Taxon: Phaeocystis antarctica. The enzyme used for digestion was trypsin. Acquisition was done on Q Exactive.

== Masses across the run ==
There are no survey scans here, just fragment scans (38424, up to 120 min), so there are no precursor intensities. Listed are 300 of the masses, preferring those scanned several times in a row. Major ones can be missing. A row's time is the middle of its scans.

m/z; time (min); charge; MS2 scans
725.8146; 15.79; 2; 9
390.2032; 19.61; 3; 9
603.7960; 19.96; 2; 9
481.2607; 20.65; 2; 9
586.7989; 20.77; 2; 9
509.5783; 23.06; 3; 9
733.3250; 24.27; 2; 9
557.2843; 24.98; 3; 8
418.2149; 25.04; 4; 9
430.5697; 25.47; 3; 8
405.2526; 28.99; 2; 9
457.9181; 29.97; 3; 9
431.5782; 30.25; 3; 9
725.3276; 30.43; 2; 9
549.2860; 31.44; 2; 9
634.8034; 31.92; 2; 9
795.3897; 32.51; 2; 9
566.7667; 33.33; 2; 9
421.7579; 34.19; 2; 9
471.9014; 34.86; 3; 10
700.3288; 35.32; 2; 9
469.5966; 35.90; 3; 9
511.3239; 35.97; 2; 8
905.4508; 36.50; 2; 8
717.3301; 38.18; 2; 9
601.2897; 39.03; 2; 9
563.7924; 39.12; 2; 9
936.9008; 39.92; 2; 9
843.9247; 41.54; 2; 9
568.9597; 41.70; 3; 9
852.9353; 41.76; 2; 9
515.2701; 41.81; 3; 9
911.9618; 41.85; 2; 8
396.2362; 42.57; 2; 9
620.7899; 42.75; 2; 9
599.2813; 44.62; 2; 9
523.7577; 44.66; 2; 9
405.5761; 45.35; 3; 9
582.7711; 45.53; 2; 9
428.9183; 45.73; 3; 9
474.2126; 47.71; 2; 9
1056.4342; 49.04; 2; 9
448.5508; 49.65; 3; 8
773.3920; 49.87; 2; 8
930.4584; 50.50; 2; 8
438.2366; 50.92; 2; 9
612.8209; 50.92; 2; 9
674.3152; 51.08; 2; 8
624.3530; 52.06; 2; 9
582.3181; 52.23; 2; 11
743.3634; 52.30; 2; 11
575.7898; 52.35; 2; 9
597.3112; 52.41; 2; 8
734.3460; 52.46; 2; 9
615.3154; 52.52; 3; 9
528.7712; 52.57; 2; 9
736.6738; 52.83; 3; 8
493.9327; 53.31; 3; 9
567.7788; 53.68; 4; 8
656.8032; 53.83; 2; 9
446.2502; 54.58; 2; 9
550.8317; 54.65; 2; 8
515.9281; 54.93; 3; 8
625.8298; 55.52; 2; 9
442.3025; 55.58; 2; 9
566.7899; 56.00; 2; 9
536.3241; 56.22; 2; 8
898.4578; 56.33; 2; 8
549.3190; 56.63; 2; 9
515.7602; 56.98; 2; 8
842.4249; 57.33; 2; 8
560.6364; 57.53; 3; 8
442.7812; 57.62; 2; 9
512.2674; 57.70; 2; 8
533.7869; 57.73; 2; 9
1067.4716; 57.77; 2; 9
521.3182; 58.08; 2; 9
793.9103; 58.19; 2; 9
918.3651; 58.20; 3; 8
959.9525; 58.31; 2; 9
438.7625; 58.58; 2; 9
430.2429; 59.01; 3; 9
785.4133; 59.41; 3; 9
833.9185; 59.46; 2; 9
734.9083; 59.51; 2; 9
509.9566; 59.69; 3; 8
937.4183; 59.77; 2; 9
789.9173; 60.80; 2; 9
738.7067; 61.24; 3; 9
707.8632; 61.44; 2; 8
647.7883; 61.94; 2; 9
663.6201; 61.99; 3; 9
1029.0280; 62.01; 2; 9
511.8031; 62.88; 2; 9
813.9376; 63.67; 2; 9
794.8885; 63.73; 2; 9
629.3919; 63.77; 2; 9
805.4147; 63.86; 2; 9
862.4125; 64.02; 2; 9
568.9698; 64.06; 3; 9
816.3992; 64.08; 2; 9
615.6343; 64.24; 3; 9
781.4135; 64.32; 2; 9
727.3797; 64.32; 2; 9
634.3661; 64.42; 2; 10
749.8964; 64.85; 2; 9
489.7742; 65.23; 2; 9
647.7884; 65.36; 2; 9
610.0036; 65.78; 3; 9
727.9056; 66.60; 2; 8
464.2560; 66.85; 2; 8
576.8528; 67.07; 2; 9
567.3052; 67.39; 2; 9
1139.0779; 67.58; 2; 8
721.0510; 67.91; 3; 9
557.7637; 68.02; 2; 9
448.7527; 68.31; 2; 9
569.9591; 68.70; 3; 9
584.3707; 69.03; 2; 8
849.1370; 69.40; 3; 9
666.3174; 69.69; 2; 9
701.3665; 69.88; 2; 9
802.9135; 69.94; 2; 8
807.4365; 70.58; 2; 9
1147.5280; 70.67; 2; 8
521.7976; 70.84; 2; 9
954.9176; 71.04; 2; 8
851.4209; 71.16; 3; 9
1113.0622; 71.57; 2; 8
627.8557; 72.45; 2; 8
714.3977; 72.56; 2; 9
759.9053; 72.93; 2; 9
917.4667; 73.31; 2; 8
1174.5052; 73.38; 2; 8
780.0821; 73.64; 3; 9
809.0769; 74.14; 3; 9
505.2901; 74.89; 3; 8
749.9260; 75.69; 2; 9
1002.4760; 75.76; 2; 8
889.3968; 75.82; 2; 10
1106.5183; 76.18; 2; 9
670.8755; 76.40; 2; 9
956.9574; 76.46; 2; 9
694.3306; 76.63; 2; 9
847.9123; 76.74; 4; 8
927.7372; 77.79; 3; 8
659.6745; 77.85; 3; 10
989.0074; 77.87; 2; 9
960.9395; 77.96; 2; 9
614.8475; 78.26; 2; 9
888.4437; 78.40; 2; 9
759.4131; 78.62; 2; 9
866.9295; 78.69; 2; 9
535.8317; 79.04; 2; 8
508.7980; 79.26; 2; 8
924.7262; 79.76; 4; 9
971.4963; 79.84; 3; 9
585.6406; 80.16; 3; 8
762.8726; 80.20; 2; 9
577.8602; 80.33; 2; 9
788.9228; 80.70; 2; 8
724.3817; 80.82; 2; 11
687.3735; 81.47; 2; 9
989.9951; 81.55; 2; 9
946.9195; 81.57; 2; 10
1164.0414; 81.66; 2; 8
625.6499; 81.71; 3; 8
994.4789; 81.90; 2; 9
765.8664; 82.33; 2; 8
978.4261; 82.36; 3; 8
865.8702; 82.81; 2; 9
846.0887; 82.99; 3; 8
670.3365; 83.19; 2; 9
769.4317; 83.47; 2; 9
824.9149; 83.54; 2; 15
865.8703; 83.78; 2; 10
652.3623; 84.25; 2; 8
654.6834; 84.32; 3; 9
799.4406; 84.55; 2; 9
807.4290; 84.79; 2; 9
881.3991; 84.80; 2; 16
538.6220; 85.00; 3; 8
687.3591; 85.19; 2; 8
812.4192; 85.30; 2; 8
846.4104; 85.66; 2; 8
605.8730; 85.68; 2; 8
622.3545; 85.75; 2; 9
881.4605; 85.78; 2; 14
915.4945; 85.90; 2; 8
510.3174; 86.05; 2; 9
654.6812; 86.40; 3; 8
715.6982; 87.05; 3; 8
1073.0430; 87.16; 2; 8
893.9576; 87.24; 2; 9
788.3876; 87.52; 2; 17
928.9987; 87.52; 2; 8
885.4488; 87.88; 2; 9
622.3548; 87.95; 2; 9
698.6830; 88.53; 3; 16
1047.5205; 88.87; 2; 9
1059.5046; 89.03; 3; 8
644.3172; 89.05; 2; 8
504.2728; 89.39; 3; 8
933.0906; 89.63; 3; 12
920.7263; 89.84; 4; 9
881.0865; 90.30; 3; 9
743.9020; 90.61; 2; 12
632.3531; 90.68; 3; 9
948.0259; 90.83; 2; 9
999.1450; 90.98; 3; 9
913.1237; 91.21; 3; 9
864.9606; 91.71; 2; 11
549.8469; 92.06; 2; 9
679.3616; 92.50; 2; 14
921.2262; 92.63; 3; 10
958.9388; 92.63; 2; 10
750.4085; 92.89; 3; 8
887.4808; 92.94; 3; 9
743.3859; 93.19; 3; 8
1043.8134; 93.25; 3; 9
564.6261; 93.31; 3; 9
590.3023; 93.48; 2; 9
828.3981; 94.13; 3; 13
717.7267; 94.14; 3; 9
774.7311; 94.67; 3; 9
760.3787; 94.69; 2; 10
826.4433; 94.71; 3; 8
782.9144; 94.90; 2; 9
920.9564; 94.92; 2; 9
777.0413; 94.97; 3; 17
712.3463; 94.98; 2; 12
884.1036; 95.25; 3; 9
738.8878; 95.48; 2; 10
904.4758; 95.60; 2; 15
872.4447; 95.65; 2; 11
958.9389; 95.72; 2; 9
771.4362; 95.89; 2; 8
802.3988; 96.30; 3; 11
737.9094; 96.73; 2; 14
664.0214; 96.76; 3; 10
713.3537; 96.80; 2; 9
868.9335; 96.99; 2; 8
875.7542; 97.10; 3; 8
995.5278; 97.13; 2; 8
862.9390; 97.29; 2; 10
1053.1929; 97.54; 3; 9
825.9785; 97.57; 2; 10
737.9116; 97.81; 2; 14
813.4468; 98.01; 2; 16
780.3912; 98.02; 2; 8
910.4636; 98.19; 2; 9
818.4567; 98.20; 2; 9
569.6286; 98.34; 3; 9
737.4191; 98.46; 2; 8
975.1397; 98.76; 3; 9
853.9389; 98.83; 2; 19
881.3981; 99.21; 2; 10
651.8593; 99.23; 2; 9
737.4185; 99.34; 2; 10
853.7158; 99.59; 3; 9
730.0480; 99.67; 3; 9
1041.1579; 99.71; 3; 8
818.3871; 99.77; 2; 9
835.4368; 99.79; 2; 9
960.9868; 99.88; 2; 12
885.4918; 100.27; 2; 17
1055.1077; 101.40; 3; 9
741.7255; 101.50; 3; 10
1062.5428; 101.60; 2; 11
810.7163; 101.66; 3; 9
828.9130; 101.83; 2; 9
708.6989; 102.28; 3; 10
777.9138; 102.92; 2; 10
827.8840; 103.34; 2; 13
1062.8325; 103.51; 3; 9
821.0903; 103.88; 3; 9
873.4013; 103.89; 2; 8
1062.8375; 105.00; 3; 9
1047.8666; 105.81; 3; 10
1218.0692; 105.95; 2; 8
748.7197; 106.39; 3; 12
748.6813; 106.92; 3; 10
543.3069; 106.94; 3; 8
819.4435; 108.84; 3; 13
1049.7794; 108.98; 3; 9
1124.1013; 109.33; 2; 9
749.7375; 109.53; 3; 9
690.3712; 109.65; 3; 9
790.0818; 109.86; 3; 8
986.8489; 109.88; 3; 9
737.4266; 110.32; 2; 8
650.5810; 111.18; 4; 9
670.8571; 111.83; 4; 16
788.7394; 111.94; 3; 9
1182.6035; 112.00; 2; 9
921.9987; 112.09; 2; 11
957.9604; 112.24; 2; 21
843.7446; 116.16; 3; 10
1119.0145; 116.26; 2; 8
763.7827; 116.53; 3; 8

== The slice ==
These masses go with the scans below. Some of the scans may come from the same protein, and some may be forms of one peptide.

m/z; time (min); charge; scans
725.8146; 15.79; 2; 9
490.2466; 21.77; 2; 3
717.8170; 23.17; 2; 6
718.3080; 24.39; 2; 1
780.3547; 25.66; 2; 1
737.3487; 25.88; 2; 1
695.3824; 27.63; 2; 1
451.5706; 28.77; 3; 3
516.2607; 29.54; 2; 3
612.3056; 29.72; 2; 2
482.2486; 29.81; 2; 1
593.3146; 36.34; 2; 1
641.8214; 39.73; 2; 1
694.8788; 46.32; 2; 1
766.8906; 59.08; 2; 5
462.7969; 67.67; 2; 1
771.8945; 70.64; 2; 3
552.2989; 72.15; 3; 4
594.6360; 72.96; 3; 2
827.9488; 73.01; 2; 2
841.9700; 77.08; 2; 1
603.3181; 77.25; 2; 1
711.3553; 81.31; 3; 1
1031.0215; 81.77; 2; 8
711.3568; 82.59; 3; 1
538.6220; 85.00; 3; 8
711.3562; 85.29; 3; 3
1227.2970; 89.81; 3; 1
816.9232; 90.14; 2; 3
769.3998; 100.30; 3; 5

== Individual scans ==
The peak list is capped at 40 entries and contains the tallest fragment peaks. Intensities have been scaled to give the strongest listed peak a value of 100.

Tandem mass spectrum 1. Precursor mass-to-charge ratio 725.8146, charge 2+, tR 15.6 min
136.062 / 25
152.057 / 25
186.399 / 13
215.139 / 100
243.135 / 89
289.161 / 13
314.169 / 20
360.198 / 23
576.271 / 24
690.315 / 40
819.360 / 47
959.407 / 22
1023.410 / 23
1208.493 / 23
Marked peaks:
289.161 y2
360.198 y3
576.271 y5
690.315 y6
819.360 y7
1023.410 y9
1208.493 y11
243.135 b2
314.169 b3
215.139 a2
Assignment: LEANGM[+15.9949]ENSEANR - 99%

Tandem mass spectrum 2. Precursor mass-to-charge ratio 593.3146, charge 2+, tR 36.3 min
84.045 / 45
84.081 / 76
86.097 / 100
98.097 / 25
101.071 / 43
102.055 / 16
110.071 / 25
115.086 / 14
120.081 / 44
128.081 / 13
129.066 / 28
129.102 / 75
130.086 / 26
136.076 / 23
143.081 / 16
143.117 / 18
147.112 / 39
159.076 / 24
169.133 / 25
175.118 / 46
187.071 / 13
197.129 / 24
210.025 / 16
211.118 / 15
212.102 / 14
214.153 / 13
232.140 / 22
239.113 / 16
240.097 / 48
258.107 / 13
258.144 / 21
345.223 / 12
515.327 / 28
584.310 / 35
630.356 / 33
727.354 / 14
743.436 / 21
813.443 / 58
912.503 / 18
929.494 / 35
Marked peaks:
175.118 y1
345.223 y3
515.327 y5
630.356 y6
743.436 y7
929.494 y9
239.113 b2-H2O
240.097 b2-NH3
101.071 a1
584.310 prec-H2O 2+
84.045 Q-NH3 immonium
86.097 L/I immonium
Assignment: QQADLDAVVAR - 99%

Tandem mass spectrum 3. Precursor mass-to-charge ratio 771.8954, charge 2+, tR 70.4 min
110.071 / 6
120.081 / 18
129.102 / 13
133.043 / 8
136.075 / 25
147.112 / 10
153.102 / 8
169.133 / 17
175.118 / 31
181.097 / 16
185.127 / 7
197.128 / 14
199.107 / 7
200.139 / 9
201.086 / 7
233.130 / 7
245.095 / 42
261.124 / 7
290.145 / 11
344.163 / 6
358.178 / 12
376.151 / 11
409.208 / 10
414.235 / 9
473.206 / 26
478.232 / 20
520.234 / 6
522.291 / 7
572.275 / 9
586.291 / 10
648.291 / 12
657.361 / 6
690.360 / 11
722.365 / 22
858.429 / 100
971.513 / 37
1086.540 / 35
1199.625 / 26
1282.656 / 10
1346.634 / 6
Marked peaks:
175.118 y1
290.145 y2
520.234 y4
648.291 y6
858.429 y8
971.513 y9
1086.540 y10
1199.625 y11
722.365 y13 2+
197.128 b2
344.163 b3
572.275 b5
1282.656 y12-CH4SO
690.360 y13-CH4SO 2+
169.133 a2
233.130 int(M[+15.9949]I-CO)
245.095 int(PM[+15.9949])
261.124 int(M[+15.9949]I)
358.178 int(PM[+15.9949]I)
376.151 int(M[+15.9949]ID)
473.206 int(PM[+15.9949]ID)
586.291 int(PM[+15.9949]IDL)
Assignment: VPM[+15.9949]IDLPLGATEDR - 99%

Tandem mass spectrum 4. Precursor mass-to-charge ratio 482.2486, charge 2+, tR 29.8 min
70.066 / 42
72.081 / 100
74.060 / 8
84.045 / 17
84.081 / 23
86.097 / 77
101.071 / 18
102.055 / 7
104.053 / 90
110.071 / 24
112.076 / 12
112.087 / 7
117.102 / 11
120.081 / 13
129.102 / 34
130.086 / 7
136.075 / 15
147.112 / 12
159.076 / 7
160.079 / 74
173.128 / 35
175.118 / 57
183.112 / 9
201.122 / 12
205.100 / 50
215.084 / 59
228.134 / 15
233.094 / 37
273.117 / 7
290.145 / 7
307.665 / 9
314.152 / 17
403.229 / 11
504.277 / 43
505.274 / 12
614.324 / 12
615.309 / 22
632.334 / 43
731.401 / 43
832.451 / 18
Marked peaks:
175.118 y1
290.145 y2
403.229 y3
504.277 y4
632.334 y5
731.401 y6
832.451 y7
233.094 b2
273.117 y2-NH3
614.324 y5-H2O
615.309 y5-NH3
307.665 y5-H2O 2+
215.084 b2-H2O
314.152 b3-H2O
205.100 a2
173.128 int(TV-CO)
183.112 int(TV-H2O)
201.122 int(TV)
228.134 int(VQ)
72.081 V immonium
74.060 T immonium
84.045 Q-NH3 immonium
86.097 L/I immonium
101.071 Q immonium
104.053 M immonium
112.087 R-NH3 immonium
Assignment: MTVQTLDR - 99%

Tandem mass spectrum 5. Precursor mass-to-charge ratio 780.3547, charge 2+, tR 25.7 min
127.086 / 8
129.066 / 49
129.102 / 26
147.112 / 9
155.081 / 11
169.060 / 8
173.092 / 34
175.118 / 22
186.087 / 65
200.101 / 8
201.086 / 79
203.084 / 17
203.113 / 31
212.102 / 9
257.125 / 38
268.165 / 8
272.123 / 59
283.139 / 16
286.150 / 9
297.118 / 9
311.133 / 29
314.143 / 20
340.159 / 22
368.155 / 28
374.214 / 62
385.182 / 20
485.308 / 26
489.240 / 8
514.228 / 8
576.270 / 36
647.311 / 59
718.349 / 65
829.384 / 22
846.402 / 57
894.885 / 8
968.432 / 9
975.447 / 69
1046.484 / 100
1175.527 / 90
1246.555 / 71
Marked peaks:
175.118 y1
374.214 y3
489.240 y4
576.270 y5
647.311 y6
718.349 y7
846.402 y8
975.447 y9
1046.484 y10
1175.527 y11
1246.555 y12
129.066 b2
186.087 b3
314.143 b4
385.182 b5
514.228 b6
286.150 y2-NH3
829.384 y8-NH3
297.118 b4-NH3
368.155 b5-NH3
173.092 int(AE-CO)
200.101 int(QA)
201.086 int(AE)
257.125 int(AGQ)
272.123 int(AEA)
Assignment: GAGQAEAEQAASDAQR - 99%

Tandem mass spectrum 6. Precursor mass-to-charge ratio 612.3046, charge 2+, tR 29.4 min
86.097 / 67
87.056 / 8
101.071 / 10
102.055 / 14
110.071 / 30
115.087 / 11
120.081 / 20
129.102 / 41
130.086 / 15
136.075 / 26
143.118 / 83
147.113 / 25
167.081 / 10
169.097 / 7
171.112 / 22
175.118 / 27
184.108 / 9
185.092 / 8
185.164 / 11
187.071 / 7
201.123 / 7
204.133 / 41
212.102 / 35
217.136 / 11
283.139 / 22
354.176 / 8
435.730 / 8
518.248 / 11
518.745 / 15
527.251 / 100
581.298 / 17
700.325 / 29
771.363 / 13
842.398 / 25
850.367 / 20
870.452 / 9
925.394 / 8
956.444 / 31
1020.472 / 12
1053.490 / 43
Marked peaks:
147.113 y1
204.133 y2
700.325 y6
771.363 y7
842.398 y8
956.444 y9
1053.490 y10
527.251 y10 2+
171.112 b2
1020.472 b10
129.102 y1-H2O
130.086 y1-NH3
518.248 y10-H2O 2+
143.118 a2
169.097 int(AP)
184.108 int(PN-CO)
212.102 int(PN)
283.139 int(PNA)
354.176 int(PNAA)
87.056 N immonium
136.075 Y immonium
Assignment: AVPNAAPVYDGK with a sodium ion in place of a proton (+21.982 Da); the site is not settled - 90%

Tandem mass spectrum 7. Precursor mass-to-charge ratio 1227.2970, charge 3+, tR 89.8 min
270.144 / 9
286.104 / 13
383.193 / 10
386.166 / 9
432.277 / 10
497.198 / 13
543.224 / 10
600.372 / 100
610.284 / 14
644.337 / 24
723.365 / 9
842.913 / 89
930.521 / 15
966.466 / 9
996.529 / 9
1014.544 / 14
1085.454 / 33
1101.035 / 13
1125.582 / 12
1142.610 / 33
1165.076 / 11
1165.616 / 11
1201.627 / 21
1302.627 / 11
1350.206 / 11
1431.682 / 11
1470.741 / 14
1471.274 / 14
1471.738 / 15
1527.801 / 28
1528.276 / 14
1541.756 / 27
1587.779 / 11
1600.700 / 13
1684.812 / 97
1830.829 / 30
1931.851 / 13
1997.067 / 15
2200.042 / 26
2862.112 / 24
Marked peaks:
432.277 y4
600.372 y6
930.521 y9
1142.610 y11
1302.627 y12
1431.682 y13
1587.779 y15
1684.812 y16
842.913 y16 2+
2200.042 y21
1470.741 y28 2+
1125.582 y11-NH3
610.284 b6-NH3
723.365 b7-NH3
270.144 int(PAT)
383.193 int(PGVE)
386.166 int(DNGV)
543.224 int(PGVEC[+57.0215])
Assignment: LQDNGVLLEGSLLKPSMTVPGVEC[+57.0215]PDKSDPATIAK - 90%

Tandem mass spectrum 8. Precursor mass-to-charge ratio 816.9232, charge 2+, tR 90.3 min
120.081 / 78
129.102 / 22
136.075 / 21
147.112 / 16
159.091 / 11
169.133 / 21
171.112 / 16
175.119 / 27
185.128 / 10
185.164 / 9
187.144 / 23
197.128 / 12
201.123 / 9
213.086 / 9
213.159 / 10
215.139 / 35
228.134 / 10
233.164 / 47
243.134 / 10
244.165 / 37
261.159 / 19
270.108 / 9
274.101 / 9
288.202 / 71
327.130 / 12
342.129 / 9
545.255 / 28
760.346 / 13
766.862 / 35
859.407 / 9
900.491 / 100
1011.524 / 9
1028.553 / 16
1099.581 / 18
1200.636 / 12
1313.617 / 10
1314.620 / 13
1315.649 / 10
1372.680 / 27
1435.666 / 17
Marked peaks:
175.119 y1
288.202 y2
900.491 y7
1028.553 y8
1099.581 y9
1200.636 y10
1315.649 y11
1372.680 y12
261.159 b2
1011.524 y8-NH3
233.164 a2
171.112 int(LG)
274.101 int(GDT)
120.081 F immonium
159.091 W immonium
Assignment: FLGDTAQPTWLDIR - 99%

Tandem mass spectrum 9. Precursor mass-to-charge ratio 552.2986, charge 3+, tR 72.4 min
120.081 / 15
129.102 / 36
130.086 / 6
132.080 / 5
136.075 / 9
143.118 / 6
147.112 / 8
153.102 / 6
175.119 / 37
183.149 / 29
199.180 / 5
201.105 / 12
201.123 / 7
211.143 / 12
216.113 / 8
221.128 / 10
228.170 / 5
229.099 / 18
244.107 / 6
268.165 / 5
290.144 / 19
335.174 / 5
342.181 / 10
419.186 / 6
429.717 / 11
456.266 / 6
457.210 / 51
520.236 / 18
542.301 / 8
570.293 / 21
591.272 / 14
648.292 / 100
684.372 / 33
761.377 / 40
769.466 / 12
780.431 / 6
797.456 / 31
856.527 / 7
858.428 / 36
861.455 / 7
Relative to scan 3, the neutral mass is about 112.10 Da heavier. Shared peaks include scan 3's y1, y2, y4, y6 and y8. Shifted by that mass: that scan's b3 to 456.266 (b4 here), b5 to 684.372 (b6 here).
Marked peaks:
175.119 y1
290.144 y2
419.186 y3
520.236 y4
591.272 y5
648.292 y6
761.377 y7
858.428 y8
429.717 y8 2+
228.170 b2
456.266 b4
684.372 b6
797.456 b7
211.143 b2-NH3
780.431 b7-NH3
769.466 a7
201.105 int(PM-CO)
229.099 int(PM)
268.165 int(PLG)
342.181 int(PMI)
457.210 int(PMID)
570.293 int(PMIDL)
Assignment: KVPMIDLPLGATEDR - 99%

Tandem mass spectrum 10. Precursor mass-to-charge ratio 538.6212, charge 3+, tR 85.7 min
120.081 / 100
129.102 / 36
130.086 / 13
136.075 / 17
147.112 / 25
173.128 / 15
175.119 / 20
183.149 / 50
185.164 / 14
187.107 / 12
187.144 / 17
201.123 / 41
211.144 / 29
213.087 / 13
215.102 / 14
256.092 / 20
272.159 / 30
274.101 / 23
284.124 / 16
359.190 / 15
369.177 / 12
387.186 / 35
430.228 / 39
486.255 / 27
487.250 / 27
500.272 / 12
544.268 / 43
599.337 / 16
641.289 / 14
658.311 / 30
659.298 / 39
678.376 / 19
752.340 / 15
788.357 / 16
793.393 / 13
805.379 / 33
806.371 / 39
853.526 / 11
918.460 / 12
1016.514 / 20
Marked peaks:
147.112 y1
430.228 y4
487.250 y5
544.268 y6
658.311 y7
805.379 y8
918.460 y9
215.102 b2
486.255 b5
599.337 b6
129.102 y1-H2O
130.086 y1-NH3
641.289 y7-NH3
788.357 y8-NH3
678.376 b7-H2O
187.107 a2
183.149 int(IP-CO)
211.144 int(IP)
256.092 int(DTG-H2O)
272.159 int(TGL)
274.101 int(DTG)
284.124 int(PGE)
387.186 int(DTGL)
120.081 F immonium
Assignment: VDTGLIPLFNGGPGEK - 99%

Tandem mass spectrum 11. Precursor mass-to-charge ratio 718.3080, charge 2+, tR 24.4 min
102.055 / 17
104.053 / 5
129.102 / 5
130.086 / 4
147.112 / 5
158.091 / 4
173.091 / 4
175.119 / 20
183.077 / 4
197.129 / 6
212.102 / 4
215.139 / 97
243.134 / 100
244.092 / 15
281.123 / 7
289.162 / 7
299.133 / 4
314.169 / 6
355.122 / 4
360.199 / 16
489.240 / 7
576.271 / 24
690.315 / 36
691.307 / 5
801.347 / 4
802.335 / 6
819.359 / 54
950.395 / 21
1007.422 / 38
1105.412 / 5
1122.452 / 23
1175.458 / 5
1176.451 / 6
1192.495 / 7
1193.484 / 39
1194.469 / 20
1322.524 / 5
Compared with scan 1, this peptide measures about 15.01 Da lighter. Shared peaks include that scan's b2, b3, y2, y3, y5, y6 and y7. Moved by the same mass: scan 1's y11 to 1193.484.
Marked peaks:
175.119 y1
289.162 y2
360.199 y3
489.240 y4
576.271 y5
690.315 y6
819.359 y7
950.395 y8
1007.422 y9
1122.452 y10
1193.484 y11
1322.524 y12
243.134 b2
314.169 b3
158.091 y1-NH3
801.347 y7-H2O
802.335 y7-NH3
1105.412 y10-NH3
1176.451 y11-NH3
215.139 a2
244.092 int(EN)
102.055 E immonium
104.053 M immonium
Assignment: LEAN[+0.9840]GMENSEANR - 99%

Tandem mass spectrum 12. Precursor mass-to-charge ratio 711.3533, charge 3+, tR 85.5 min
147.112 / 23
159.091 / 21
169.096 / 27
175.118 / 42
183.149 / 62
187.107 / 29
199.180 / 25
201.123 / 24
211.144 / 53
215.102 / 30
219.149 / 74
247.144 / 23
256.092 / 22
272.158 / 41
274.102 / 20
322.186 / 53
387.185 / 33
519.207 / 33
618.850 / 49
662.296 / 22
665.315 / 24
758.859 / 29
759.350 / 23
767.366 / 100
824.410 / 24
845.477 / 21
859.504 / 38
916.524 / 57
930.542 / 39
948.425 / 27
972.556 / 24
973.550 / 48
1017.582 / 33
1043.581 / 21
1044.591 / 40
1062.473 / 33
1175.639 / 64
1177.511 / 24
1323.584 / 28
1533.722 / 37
Marked peaks:
175.118 y1
665.315 y4
948.425 y7
1062.473 y9
1323.584 y11
662.296 y11 2+
1533.722 y13
767.366 y13 2+
215.102 b2
519.207 y3-H2O
187.107 a2
256.092 int(DTG-H2O)
272.158 int(TGL)
274.102 int(DTG)
387.185 int(DTGL)
159.091 W immonium
Assignment: VDTGLIPLFNGGPGEKW[+15.9949]C[+57.0215]R - 35% / VDTGLIPLFNGGP[+15.9949]GEKWC[+57.0215]R - 5% / another sequence or form - 60%
Positional isomers that this scan does not fully resolve.

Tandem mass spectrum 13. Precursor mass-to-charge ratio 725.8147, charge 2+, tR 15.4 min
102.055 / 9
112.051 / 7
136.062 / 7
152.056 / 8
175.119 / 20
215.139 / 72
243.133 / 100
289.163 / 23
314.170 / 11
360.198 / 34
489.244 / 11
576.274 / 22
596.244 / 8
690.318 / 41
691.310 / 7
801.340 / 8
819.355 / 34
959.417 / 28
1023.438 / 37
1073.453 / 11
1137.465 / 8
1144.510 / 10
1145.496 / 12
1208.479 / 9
Same precursor as scan 1 and at about the same time. The peaks in common include scan 1's b2, b3, y2, y3, y5, y6, y7 and y11.
Marked peaks:
175.119 y1
289.163 y2
360.198 y3
489.244 y4
576.274 y5
690.318 y6
819.355 y7
1137.465 y10
1208.479 y11
243.133 b2
314.170 b3
801.340 y7-H2O
959.417 y9-CH4SO
596.244 y11-NH3 2+
215.139 a2
102.055 E immonium
Assignment: LEANGM[+15.9949]ENSEANR - 99%

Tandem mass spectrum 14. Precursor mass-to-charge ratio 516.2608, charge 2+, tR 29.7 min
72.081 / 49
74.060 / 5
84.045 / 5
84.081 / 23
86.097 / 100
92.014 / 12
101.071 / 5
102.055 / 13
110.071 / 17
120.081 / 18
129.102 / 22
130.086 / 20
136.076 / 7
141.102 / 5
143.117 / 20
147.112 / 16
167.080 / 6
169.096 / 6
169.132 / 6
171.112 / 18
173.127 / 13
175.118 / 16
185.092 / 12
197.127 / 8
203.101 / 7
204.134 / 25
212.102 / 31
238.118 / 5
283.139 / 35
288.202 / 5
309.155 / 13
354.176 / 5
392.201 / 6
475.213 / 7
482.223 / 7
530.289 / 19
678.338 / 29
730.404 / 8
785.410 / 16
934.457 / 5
Marked peaks:
147.112 y1
204.134 y2
482.223 y4
678.338 y6
934.457 y9
212.102 b2
283.139 b3
354.176 b4
129.102 y1-H2O
130.086 y1-NH3
475.213 int(PVYD)
72.081 V immonium
84.081 K-NH3 immonium
136.076 Y immonium
Assignment: PNAAPVYDGK - 99%

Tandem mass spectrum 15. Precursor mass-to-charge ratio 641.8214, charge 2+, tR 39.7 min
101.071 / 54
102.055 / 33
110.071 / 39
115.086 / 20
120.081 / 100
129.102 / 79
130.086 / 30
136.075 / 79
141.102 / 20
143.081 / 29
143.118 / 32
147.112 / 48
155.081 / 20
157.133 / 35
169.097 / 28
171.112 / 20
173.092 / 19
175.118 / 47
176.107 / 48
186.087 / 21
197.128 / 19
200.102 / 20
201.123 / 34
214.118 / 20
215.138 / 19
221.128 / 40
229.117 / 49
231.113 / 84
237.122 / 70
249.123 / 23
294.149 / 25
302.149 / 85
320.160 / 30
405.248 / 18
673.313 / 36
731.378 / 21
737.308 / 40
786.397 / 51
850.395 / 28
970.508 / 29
Marked peaks:
147.112 y1
294.149 y2
737.308 y6
850.395 y7
249.123 b2
320.160 b3
129.102 y1-H2O
130.086 y1-NH3
673.313 y6-CH4SO
786.397 y7-CH4SO
231.113 b2-H2O
302.149 b3-H2O
221.128 a2
101.071 Q immonium
102.055 E immonium
120.081 F immonium
Assignment: FTAIIGQEEM[+15.9949]K - 99%

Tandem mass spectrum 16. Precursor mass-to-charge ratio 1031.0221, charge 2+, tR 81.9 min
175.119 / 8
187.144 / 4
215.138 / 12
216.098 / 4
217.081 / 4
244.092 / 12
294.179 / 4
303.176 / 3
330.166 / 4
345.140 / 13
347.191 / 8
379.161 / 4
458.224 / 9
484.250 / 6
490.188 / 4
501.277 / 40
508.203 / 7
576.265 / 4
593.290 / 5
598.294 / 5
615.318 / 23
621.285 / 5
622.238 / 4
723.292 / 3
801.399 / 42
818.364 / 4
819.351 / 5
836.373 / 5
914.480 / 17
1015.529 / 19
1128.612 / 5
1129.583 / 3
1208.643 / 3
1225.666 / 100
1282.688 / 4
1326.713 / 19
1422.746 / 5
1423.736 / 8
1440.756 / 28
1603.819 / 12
Marked peaks:
175.119 y1
1423.736 y11
Assignment: SC[+57.0215]LIYFLPC[+57.0215]IEVYLNR isolated at M+1 - 25% / another sequence or form - 75%

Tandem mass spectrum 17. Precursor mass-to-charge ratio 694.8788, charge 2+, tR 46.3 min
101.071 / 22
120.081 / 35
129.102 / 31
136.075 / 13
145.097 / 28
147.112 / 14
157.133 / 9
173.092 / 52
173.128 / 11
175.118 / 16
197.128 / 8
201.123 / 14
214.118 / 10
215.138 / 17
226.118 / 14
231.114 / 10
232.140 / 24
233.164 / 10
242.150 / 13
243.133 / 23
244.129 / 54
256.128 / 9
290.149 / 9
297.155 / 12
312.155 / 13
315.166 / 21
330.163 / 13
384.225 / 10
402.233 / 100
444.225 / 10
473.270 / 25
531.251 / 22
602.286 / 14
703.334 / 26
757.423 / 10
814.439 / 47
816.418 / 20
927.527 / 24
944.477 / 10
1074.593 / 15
Marked peaks:
147.112 y1
402.233 y4
473.270 y5
757.423 y8
814.439 y9
927.527 y10
1074.593 y11
173.092 b2
244.129 b3
315.166 b4
129.102 y1-H2O
384.225 y4-H2O
226.118 b3-H2O
297.155 b4-H2O
444.225 b5-H2O
145.097 a2
214.118 int(AAA)
256.128 int(PGT)
290.149 int(AAF)
101.071 Q immonium
120.081 F immonium
Assignment: TAAAFLGGQVAPGTK - 99%

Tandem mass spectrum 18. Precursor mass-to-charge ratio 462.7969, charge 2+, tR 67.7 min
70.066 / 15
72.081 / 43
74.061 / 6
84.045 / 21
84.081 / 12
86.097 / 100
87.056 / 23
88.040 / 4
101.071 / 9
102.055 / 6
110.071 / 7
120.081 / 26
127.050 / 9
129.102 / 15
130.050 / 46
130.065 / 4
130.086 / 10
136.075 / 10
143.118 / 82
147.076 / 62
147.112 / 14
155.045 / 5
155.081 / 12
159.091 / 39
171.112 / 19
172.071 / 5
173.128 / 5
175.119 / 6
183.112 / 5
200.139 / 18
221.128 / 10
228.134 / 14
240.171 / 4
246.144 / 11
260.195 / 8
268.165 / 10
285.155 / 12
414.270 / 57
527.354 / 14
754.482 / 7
Marked peaks:
147.112 y1
260.195 y2
414.270 y4
527.354 y5
754.482 y7
171.112 b2
285.155 b3
129.102 y1-H2O
130.086 y1-NH3
143.118 a2
155.081 int(PG)
200.139 int(LN-CO)
228.134 int(LN)
268.165 int(IPG)
70.066 P immonium
84.081 K-NH3 immonium
86.097 L/I immonium
87.056 N immonium
Assignment: GLNIIPGIK - 99%

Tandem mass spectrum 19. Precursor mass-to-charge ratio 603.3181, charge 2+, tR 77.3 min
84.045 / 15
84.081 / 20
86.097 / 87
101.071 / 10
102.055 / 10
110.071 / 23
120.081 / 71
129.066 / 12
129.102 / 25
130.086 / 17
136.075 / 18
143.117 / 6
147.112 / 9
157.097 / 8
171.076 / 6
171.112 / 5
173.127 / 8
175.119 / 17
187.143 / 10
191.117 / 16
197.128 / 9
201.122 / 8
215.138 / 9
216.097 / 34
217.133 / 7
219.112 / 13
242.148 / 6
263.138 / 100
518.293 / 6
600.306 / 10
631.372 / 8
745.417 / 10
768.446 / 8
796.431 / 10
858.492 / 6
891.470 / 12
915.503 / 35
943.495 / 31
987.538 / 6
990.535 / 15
Marked peaks:
263.138 y2
891.470 y7
990.535 y8
216.097 b2
600.306 b5
796.431 b7
943.495 b8
915.503 a8
84.045 E-H2O immonium
102.055 E immonium
120.081 F immonium
Assignment: TNVERPVFPF - 99%

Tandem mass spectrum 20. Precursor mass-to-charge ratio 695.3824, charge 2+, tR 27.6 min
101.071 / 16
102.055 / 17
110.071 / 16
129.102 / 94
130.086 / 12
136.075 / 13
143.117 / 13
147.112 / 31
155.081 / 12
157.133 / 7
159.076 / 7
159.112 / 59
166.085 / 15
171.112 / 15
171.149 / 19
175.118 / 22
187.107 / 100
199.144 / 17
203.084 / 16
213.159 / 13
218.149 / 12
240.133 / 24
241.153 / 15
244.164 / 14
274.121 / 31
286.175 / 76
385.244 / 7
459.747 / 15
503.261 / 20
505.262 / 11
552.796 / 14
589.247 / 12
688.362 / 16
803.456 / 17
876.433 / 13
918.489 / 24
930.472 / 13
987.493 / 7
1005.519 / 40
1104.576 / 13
Marked peaks:
147.112 y1
505.262 y5
803.456 y8
918.489 y9
459.747 y9 2+
1005.519 y10
503.261 y10 2+
1104.576 y11
552.796 y11 2+
187.107 b2
286.175 b3
385.244 b4
129.102 y1-H2O
130.086 y1-NH3
159.112 a2
159.076 int(AS)
171.149 int(VV-CO)
199.144 int(VV)
102.055 E immonium
Assignment: SVVVSN[+0.9840]GKLEAASK - 98%

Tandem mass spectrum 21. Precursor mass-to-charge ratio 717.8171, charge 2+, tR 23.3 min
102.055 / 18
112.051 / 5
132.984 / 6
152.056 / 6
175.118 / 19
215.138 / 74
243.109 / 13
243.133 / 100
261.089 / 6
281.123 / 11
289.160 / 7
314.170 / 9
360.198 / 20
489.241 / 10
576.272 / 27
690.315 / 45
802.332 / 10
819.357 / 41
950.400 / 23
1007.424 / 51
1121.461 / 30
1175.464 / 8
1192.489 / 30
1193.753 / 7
Compared with scan 11, the neutral mass is about 0.98 Da lighter. Shared peaks include that scan's y2, y3, y4, y5, y6, y7, y8 and y9. Moved by the same mass: scan 11's y10 to 1121.461, y11 to 1192.489.
Marked peaks:
175.118 y1
289.160 y2
360.198 y3
489.241 y4
576.272 y5
690.315 y6
819.357 y7
950.400 y8
1007.424 y9
1121.461 y10
1192.489 y11
243.133 b2
314.170 b3
802.332 y7-NH3
1175.464 y11-NH3
215.138 a2
243.109 int(ANG)
261.089 int(ME)
102.055 E immonium
Assignment: LEANGMENSEANR - 99%

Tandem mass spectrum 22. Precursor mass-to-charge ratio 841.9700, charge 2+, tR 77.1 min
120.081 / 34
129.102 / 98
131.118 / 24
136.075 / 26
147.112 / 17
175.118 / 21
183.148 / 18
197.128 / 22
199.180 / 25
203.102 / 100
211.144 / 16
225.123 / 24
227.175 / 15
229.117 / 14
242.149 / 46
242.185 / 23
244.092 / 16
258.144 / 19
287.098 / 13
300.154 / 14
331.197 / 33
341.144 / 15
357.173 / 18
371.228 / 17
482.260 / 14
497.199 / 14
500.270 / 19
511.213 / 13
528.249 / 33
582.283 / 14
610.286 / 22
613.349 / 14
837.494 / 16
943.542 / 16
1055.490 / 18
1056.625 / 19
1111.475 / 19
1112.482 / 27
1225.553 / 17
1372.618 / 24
Marked peaks:
203.102 y2
331.197 y3
943.542 y9
1056.625 y10
242.149 b2
357.173 b3
225.123 b2-NH3
511.213 b5-NH3
610.286 b6-NH3
258.144 int(GSL)
287.098 int(DNG)
300.154 int(LEG)
371.228 int(GSLL)
Assignment: LQDNGVLLEGSLLKPS - 90%

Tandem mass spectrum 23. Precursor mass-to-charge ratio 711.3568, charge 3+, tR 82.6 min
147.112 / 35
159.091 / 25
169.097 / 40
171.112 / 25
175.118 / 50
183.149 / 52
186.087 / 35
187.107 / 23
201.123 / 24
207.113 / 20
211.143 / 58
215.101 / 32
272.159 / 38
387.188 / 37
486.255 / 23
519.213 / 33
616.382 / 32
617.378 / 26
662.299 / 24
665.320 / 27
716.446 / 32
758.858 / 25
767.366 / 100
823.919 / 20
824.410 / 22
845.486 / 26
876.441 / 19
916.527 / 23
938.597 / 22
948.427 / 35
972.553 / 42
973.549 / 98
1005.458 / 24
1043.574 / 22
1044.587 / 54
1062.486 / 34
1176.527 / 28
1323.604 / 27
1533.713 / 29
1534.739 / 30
Against scan 10, the neutral mass is about 518.21 Da heavier. Shared peaks include scan 10's b2 and b5. Moved by the same mass: scan 10's y1 to 665.320 (y4 here), y4 to 948.427 (y7 here), y5 to 1005.458 (y8 here), y6 to 1062.486 (y9 here), y7 to 1176.527 (y10 here).
Marked peaks:
175.118 y1
665.320 y4
948.427 y7
1005.458 y8
1062.486 y9
1176.527 y10
1323.604 y11
662.299 y11 2+
1533.713 y13
767.366 y13 2+
823.919 y14 2+
215.101 b2
486.255 b5
519.213 y3-H2O
758.858 y13-NH3 2+
187.107 a2
272.159 int(TGL)
387.188 int(DTGL)
159.091 W immonium
Assignment: VDTGLIPLFNGGPGEKW[+15.9949]C[+57.0215]R - 65% / VDTGLIPLFNGGP[+15.9949]GEKWC[+57.0215]R - 5% / another sequence or form - 30%
Positional isomers that this scan does not fully resolve.

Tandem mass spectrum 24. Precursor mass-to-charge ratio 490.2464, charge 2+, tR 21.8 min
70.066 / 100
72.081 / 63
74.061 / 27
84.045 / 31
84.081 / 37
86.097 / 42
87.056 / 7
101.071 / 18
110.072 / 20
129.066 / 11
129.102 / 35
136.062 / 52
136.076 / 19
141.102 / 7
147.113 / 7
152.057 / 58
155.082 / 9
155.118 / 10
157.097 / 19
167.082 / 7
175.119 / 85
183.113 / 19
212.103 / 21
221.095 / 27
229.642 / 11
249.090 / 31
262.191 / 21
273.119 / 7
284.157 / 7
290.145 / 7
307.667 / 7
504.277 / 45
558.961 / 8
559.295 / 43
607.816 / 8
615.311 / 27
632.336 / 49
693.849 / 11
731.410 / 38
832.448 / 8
Against scan 4, this peptide measures about 16.00 Da heavier. Recurring here: that scan's y1, y2, y4, y5, y6 and y7. Shifted by that mass: scan 4's b2 to 249.090.
Marked peaks:
175.119 y1
290.145 y2
504.277 y4
632.336 y5
731.410 y6
832.448 y7
249.090 b2
273.119 y2-NH3
615.311 y5-NH3
307.667 y5-H2O 2+
221.095 a2
72.081 V immonium
74.061 T immonium
84.045 Q-NH3 immonium
86.097 L/I immonium
101.071 Q immonium
Assignment: M[+15.9949]TVQTLDR - 99%

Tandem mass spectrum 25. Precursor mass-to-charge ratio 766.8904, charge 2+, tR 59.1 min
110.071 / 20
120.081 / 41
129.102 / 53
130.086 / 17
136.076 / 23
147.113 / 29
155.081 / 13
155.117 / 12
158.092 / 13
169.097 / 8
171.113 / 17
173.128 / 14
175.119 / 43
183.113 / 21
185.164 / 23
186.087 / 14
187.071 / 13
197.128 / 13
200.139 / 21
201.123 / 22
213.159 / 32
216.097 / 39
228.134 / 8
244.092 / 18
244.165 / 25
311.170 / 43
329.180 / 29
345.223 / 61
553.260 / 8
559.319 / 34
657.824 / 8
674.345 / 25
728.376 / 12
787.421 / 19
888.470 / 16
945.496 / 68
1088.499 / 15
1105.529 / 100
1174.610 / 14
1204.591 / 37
Marked peaks:
175.119 y1
345.223 y3
559.319 y5
674.345 y6
787.421 y7
888.470 y8
945.496 y9
1105.529 y10
553.260 y10 2+
1204.591 y11
201.123 b2
329.180 b3
158.092 y1-NH3
1088.499 y10-NH3
657.824 y12-H2O 2+
183.113 b2-H2O
311.170 b3-H2O
173.128 a2
171.113 int(GL)
200.139 int(QV-CO)
216.097 int(SQ)
228.134 int(QV)
Assignment: ISQVC[+57.0215]GTLDVDGLR - 99%

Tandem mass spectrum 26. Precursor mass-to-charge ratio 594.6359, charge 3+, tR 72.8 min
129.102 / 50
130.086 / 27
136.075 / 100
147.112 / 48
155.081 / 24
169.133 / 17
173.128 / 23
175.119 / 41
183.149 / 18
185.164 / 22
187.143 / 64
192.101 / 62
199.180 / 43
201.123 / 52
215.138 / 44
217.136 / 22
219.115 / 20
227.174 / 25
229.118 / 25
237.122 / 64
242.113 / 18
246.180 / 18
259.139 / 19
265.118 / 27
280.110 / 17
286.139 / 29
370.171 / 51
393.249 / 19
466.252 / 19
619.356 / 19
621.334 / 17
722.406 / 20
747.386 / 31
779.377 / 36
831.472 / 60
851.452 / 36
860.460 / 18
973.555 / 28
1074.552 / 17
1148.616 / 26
Marked peaks:
147.112 y1
246.180 y2
393.249 y3
722.406 y6
851.452 y7
1148.616 y10
265.118 b2
129.102 y1-H2O
130.086 y1-NH3
237.122 a2
242.113 int(PGS)
370.171 int(PGSQ)
136.075 Y immonium
Assignment: YTPGSQPSIEESLFVK - 90%

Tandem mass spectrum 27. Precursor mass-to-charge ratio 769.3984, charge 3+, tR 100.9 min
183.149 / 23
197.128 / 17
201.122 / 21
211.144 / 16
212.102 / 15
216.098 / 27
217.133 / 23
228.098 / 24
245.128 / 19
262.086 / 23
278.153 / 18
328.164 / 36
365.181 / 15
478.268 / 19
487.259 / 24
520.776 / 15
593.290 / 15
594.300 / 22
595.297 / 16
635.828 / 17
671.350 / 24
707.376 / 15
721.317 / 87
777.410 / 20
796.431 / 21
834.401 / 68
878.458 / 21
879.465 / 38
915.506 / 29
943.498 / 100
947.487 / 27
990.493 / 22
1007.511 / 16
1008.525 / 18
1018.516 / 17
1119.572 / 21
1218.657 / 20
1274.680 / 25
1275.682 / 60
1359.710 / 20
Compared with scan 19, the neutral mass is about 1100.55 Da heavier. The peaks in common include scan 19's b2, b7 and b8.
Marked peaks:
278.153 y2
721.317 y6
834.401 y7
947.487 y8
1018.516 y9
1119.572 y10
216.098 b2
796.431 b7
943.498 b8
520.776 b9 2+
1359.710 b12
635.828 b11-H2O 2+
671.350 b12-H2O 2+
915.506 a8
197.128 int(PV)
217.133 int(FP-CO)
245.128 int(FP)
Assignment: TNVERPVFPFTAIIGQEEMK - 99%

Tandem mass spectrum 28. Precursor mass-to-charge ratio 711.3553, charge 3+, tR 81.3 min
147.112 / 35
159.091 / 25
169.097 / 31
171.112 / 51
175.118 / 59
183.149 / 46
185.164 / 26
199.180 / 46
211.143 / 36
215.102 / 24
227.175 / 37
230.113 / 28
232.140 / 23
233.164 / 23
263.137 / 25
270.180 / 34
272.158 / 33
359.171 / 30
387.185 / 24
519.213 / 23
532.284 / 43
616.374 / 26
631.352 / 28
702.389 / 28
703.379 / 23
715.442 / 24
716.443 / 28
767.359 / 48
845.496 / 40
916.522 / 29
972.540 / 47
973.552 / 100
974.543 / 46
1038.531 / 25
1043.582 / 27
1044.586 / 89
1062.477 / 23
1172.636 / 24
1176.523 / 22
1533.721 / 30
Marked peaks:
175.118 y1
1062.477 y9
1176.523 y10
1533.721 y13
767.359 y13 2+
215.102 b2
159.091 W immonium
Assignment: VDTGLIPLFNGGP[+15.9949]GEKWC[+57.0215]R - 25% / VDTGLIPLFNGGPGEKW[+15.9949]C[+57.0215]R - 10% / another sequence or form - 65%
Positional isomers that this scan does not fully resolve.

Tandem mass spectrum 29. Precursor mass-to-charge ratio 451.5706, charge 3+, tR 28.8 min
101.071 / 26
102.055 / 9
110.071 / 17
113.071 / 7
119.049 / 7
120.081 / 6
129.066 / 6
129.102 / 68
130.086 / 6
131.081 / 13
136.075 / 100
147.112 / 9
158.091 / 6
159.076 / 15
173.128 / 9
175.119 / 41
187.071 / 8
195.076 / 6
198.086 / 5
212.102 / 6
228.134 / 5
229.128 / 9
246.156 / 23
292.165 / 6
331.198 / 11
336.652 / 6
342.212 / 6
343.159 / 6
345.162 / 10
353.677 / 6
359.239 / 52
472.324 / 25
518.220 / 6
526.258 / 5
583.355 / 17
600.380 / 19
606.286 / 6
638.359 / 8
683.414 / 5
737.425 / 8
Marked peaks:
175.119 y1
246.156 y2
359.239 y3
472.324 y4
600.380 y5
292.165 b2
606.286 b5
158.091 y1-NH3
229.128 y2-NH3
342.212 y3-NH3
583.355 y5-NH3
683.414 y6-CH4SO
159.076 int(DA-CO)
187.071 int(DA)
101.071 Q immonium
136.075 Y immonium
Assignment: YKDAQM[+15.9949]QLLAR - 98%

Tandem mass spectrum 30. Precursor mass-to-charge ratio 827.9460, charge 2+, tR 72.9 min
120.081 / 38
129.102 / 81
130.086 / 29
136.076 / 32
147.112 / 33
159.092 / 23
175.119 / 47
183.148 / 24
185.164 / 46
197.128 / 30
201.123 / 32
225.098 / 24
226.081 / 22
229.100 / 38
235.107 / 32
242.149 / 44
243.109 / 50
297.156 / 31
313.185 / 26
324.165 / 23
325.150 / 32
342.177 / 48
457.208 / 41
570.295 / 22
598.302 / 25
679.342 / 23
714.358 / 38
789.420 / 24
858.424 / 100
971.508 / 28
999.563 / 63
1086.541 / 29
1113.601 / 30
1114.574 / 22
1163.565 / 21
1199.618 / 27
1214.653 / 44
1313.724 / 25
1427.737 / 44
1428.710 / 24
Compared with scan 3, this peptide measures about 112.10 Da heavier. Recurring here: that scan's y1, y8, y9, y10 and y11.
Marked peaks:
175.119 y1
858.424 y8
971.508 y9
1086.541 y10
1199.618 y11
714.358 y13 2+
242.149 int(LGA)
457.208 int(PMID)
570.295 int(PMIDL)
Assignment: KVPMIDLPLGATEDR - 90%

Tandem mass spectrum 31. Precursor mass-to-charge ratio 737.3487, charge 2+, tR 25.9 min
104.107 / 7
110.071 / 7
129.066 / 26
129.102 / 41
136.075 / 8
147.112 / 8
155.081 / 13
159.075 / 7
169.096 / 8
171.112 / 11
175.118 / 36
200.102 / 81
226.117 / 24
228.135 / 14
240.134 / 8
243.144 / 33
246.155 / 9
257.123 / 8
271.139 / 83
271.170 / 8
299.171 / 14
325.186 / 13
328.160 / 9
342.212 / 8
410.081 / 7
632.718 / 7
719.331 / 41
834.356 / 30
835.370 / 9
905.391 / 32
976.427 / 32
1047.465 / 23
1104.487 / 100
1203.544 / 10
Marked peaks:
175.118 y1
246.155 y2
719.331 y7
834.356 y8
905.391 y9
976.427 y10
1047.465 y11
1104.487 y12
129.066 b2
200.102 b3
271.139 b4
243.144 a4
159.075 int(AS)
171.112 int(AV)
228.135 int(AVG)
299.171 int(AAVG)
Assignment: GAAAVGAAADGASEEAR - 99%

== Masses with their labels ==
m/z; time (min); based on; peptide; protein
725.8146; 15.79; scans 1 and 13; LEANGM[+15.9949]ENSEANR; Fructose-bisphosphate aldolase (A0A7S0EZV7)
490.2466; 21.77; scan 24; M[+15.9949]TVQTLDR; Fructose-bisphosphate aldolase (A0A7S0EZV7)
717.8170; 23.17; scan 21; LEANGMENSEANR; Fructose-bisphosphate aldolase (A0A7S0EZV7)
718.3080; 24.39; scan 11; LEAN[+0.9840]GMENSEANR; Fructose-bisphosphate aldolase (A0A7S0EZV7)
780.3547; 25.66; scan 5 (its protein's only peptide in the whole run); GAGQAEAEQAASDAQR; Uncharacterized protein (A0A7S0H846) (rests on one peptide)
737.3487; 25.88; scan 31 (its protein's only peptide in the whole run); GAAAVGAAADGASEEAR; Uncharacterized protein (A0A7S0HHY6) (rests on one peptide)
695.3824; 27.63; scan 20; SVVVSN[+0.9840]GKLEAASK; chlI
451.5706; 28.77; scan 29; YKDAQM[+15.9949]QLLAR; Fructose-bisphosphate aldolase (A0A7S0EZV7)
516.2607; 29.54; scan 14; PNAAPVYDGK; Fructose-bisphosphate aldolase (A0A7S0EZV7)
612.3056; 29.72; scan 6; AVPNAAPVYDGK with a sodium ion in place of a proton (+21.982 Da); the site is not settled; Fructose-bisphosphate aldolase (A0A7S0EZV7)
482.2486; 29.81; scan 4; MTVQTLDR; Fructose-bisphosphate aldolase (A0A7S0EZV7)
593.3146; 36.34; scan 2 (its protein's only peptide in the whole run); QQADLDAVVAR; Uncharacterized protein (A0A7S0ET33) (rests on one peptide)
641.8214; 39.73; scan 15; FTAIIGQEEM[+15.9949]K; chlI
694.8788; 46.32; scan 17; TAAAFLGGQVAPGTK; GST C-terminal domain-containing protein (A0A7S0HKJ6)
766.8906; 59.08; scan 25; ISQVC[+57.0215]GTLDVDGLR; chlI
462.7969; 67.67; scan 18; GLNIIPGIK; Fructose-bisphosphate aldolase (A0A7S0EZV7)
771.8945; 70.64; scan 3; VPM[+15.9949]IDLPLGATEDR; chlI
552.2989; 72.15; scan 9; KVPMIDLPLGATEDR; chlI
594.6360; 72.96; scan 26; YTPGSQPSIEESLFVK; Fructose-bisphosphate aldolase (A0A7S0EZV7)
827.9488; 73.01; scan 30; KVPMIDLPLGATEDR; chlI
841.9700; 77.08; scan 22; LQDNGVLLEGSLLKPS; Fructose-bisphosphate aldolase (A0A7S0EZV7)
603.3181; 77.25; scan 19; TNVERPVFPF; chlI
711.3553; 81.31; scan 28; VDTGLIPLFNGGP[+15.9949]GEKWC[+57.0215]R (only a guess); Fructose-bisphosphate aldolase (A0A7S0EZV7), if the peptide is right
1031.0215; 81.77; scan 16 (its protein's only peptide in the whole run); SC[+57.0215]LIYFLPC[+57.0215]IEVYLNR isolated at M+1 (only a guess); Uncharacterized protein (A0A7S0HHY6), if the peptide is right (rests on one peptide)
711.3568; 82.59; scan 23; VDTGLIPLFNGGPGEKW[+15.9949]C[+57.0215]R (uncertain); Fructose-bisphosphate aldolase (A0A7S0EZV7), if the peptide is right
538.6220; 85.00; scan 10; VDTGLIPLFNGGPGEK; Fructose-bisphosphate aldolase (A0A7S0EZV7)
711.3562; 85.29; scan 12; VDTGLIPLFNGGPGEKW[+15.9949]C[+57.0215]R (only a guess); Fructose-bisphosphate aldolase (A0A7S0EZV7), if the peptide is right
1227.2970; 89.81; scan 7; LQDNGVLLEGSLLKPSMTVPGVEC[+57.0215]PDKSDPATIAK; Fructose-bisphosphate aldolase (A0A7S0EZV7)
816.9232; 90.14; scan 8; FLGDTAQPTWLDIR; GST C-terminal domain-containing protein (A0A7S0HKJ6)
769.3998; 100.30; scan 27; TNVERPVFPFTAIIGQEEMK; chlI

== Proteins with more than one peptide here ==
- Scans 1, 4, 6, 7, 10, 11, 13, 14, 18, 21, 22, 24, 26 and 29: 10 peptides of Fructose-bisphosphate aldolase (PANT1444_LOCUS15377, A0A7S0EZV7). These scans cover residues 2-13, 46-58, 101-125, 221-263, 325-335 and 347-362 of its 366 residues. Scans 12, 23 and 28 may belong here too.
- Scans 3, 9, 15, 19, 20, 25, 27 and 30: 7 peptides of Mg-protoporphyrin IX chelatase (chlI, G9FIB3). These scans cover residues 10-29, 92-120 and 279-292 of its 353 residues.
- Scans 8 and 17: 2 peptides of GST C-terminal domain-containing protein (PANT1444_LOCUS7487, A0A7S0HKJ6). These scans cover residues 40-54 and 264-277 of its 365 residues.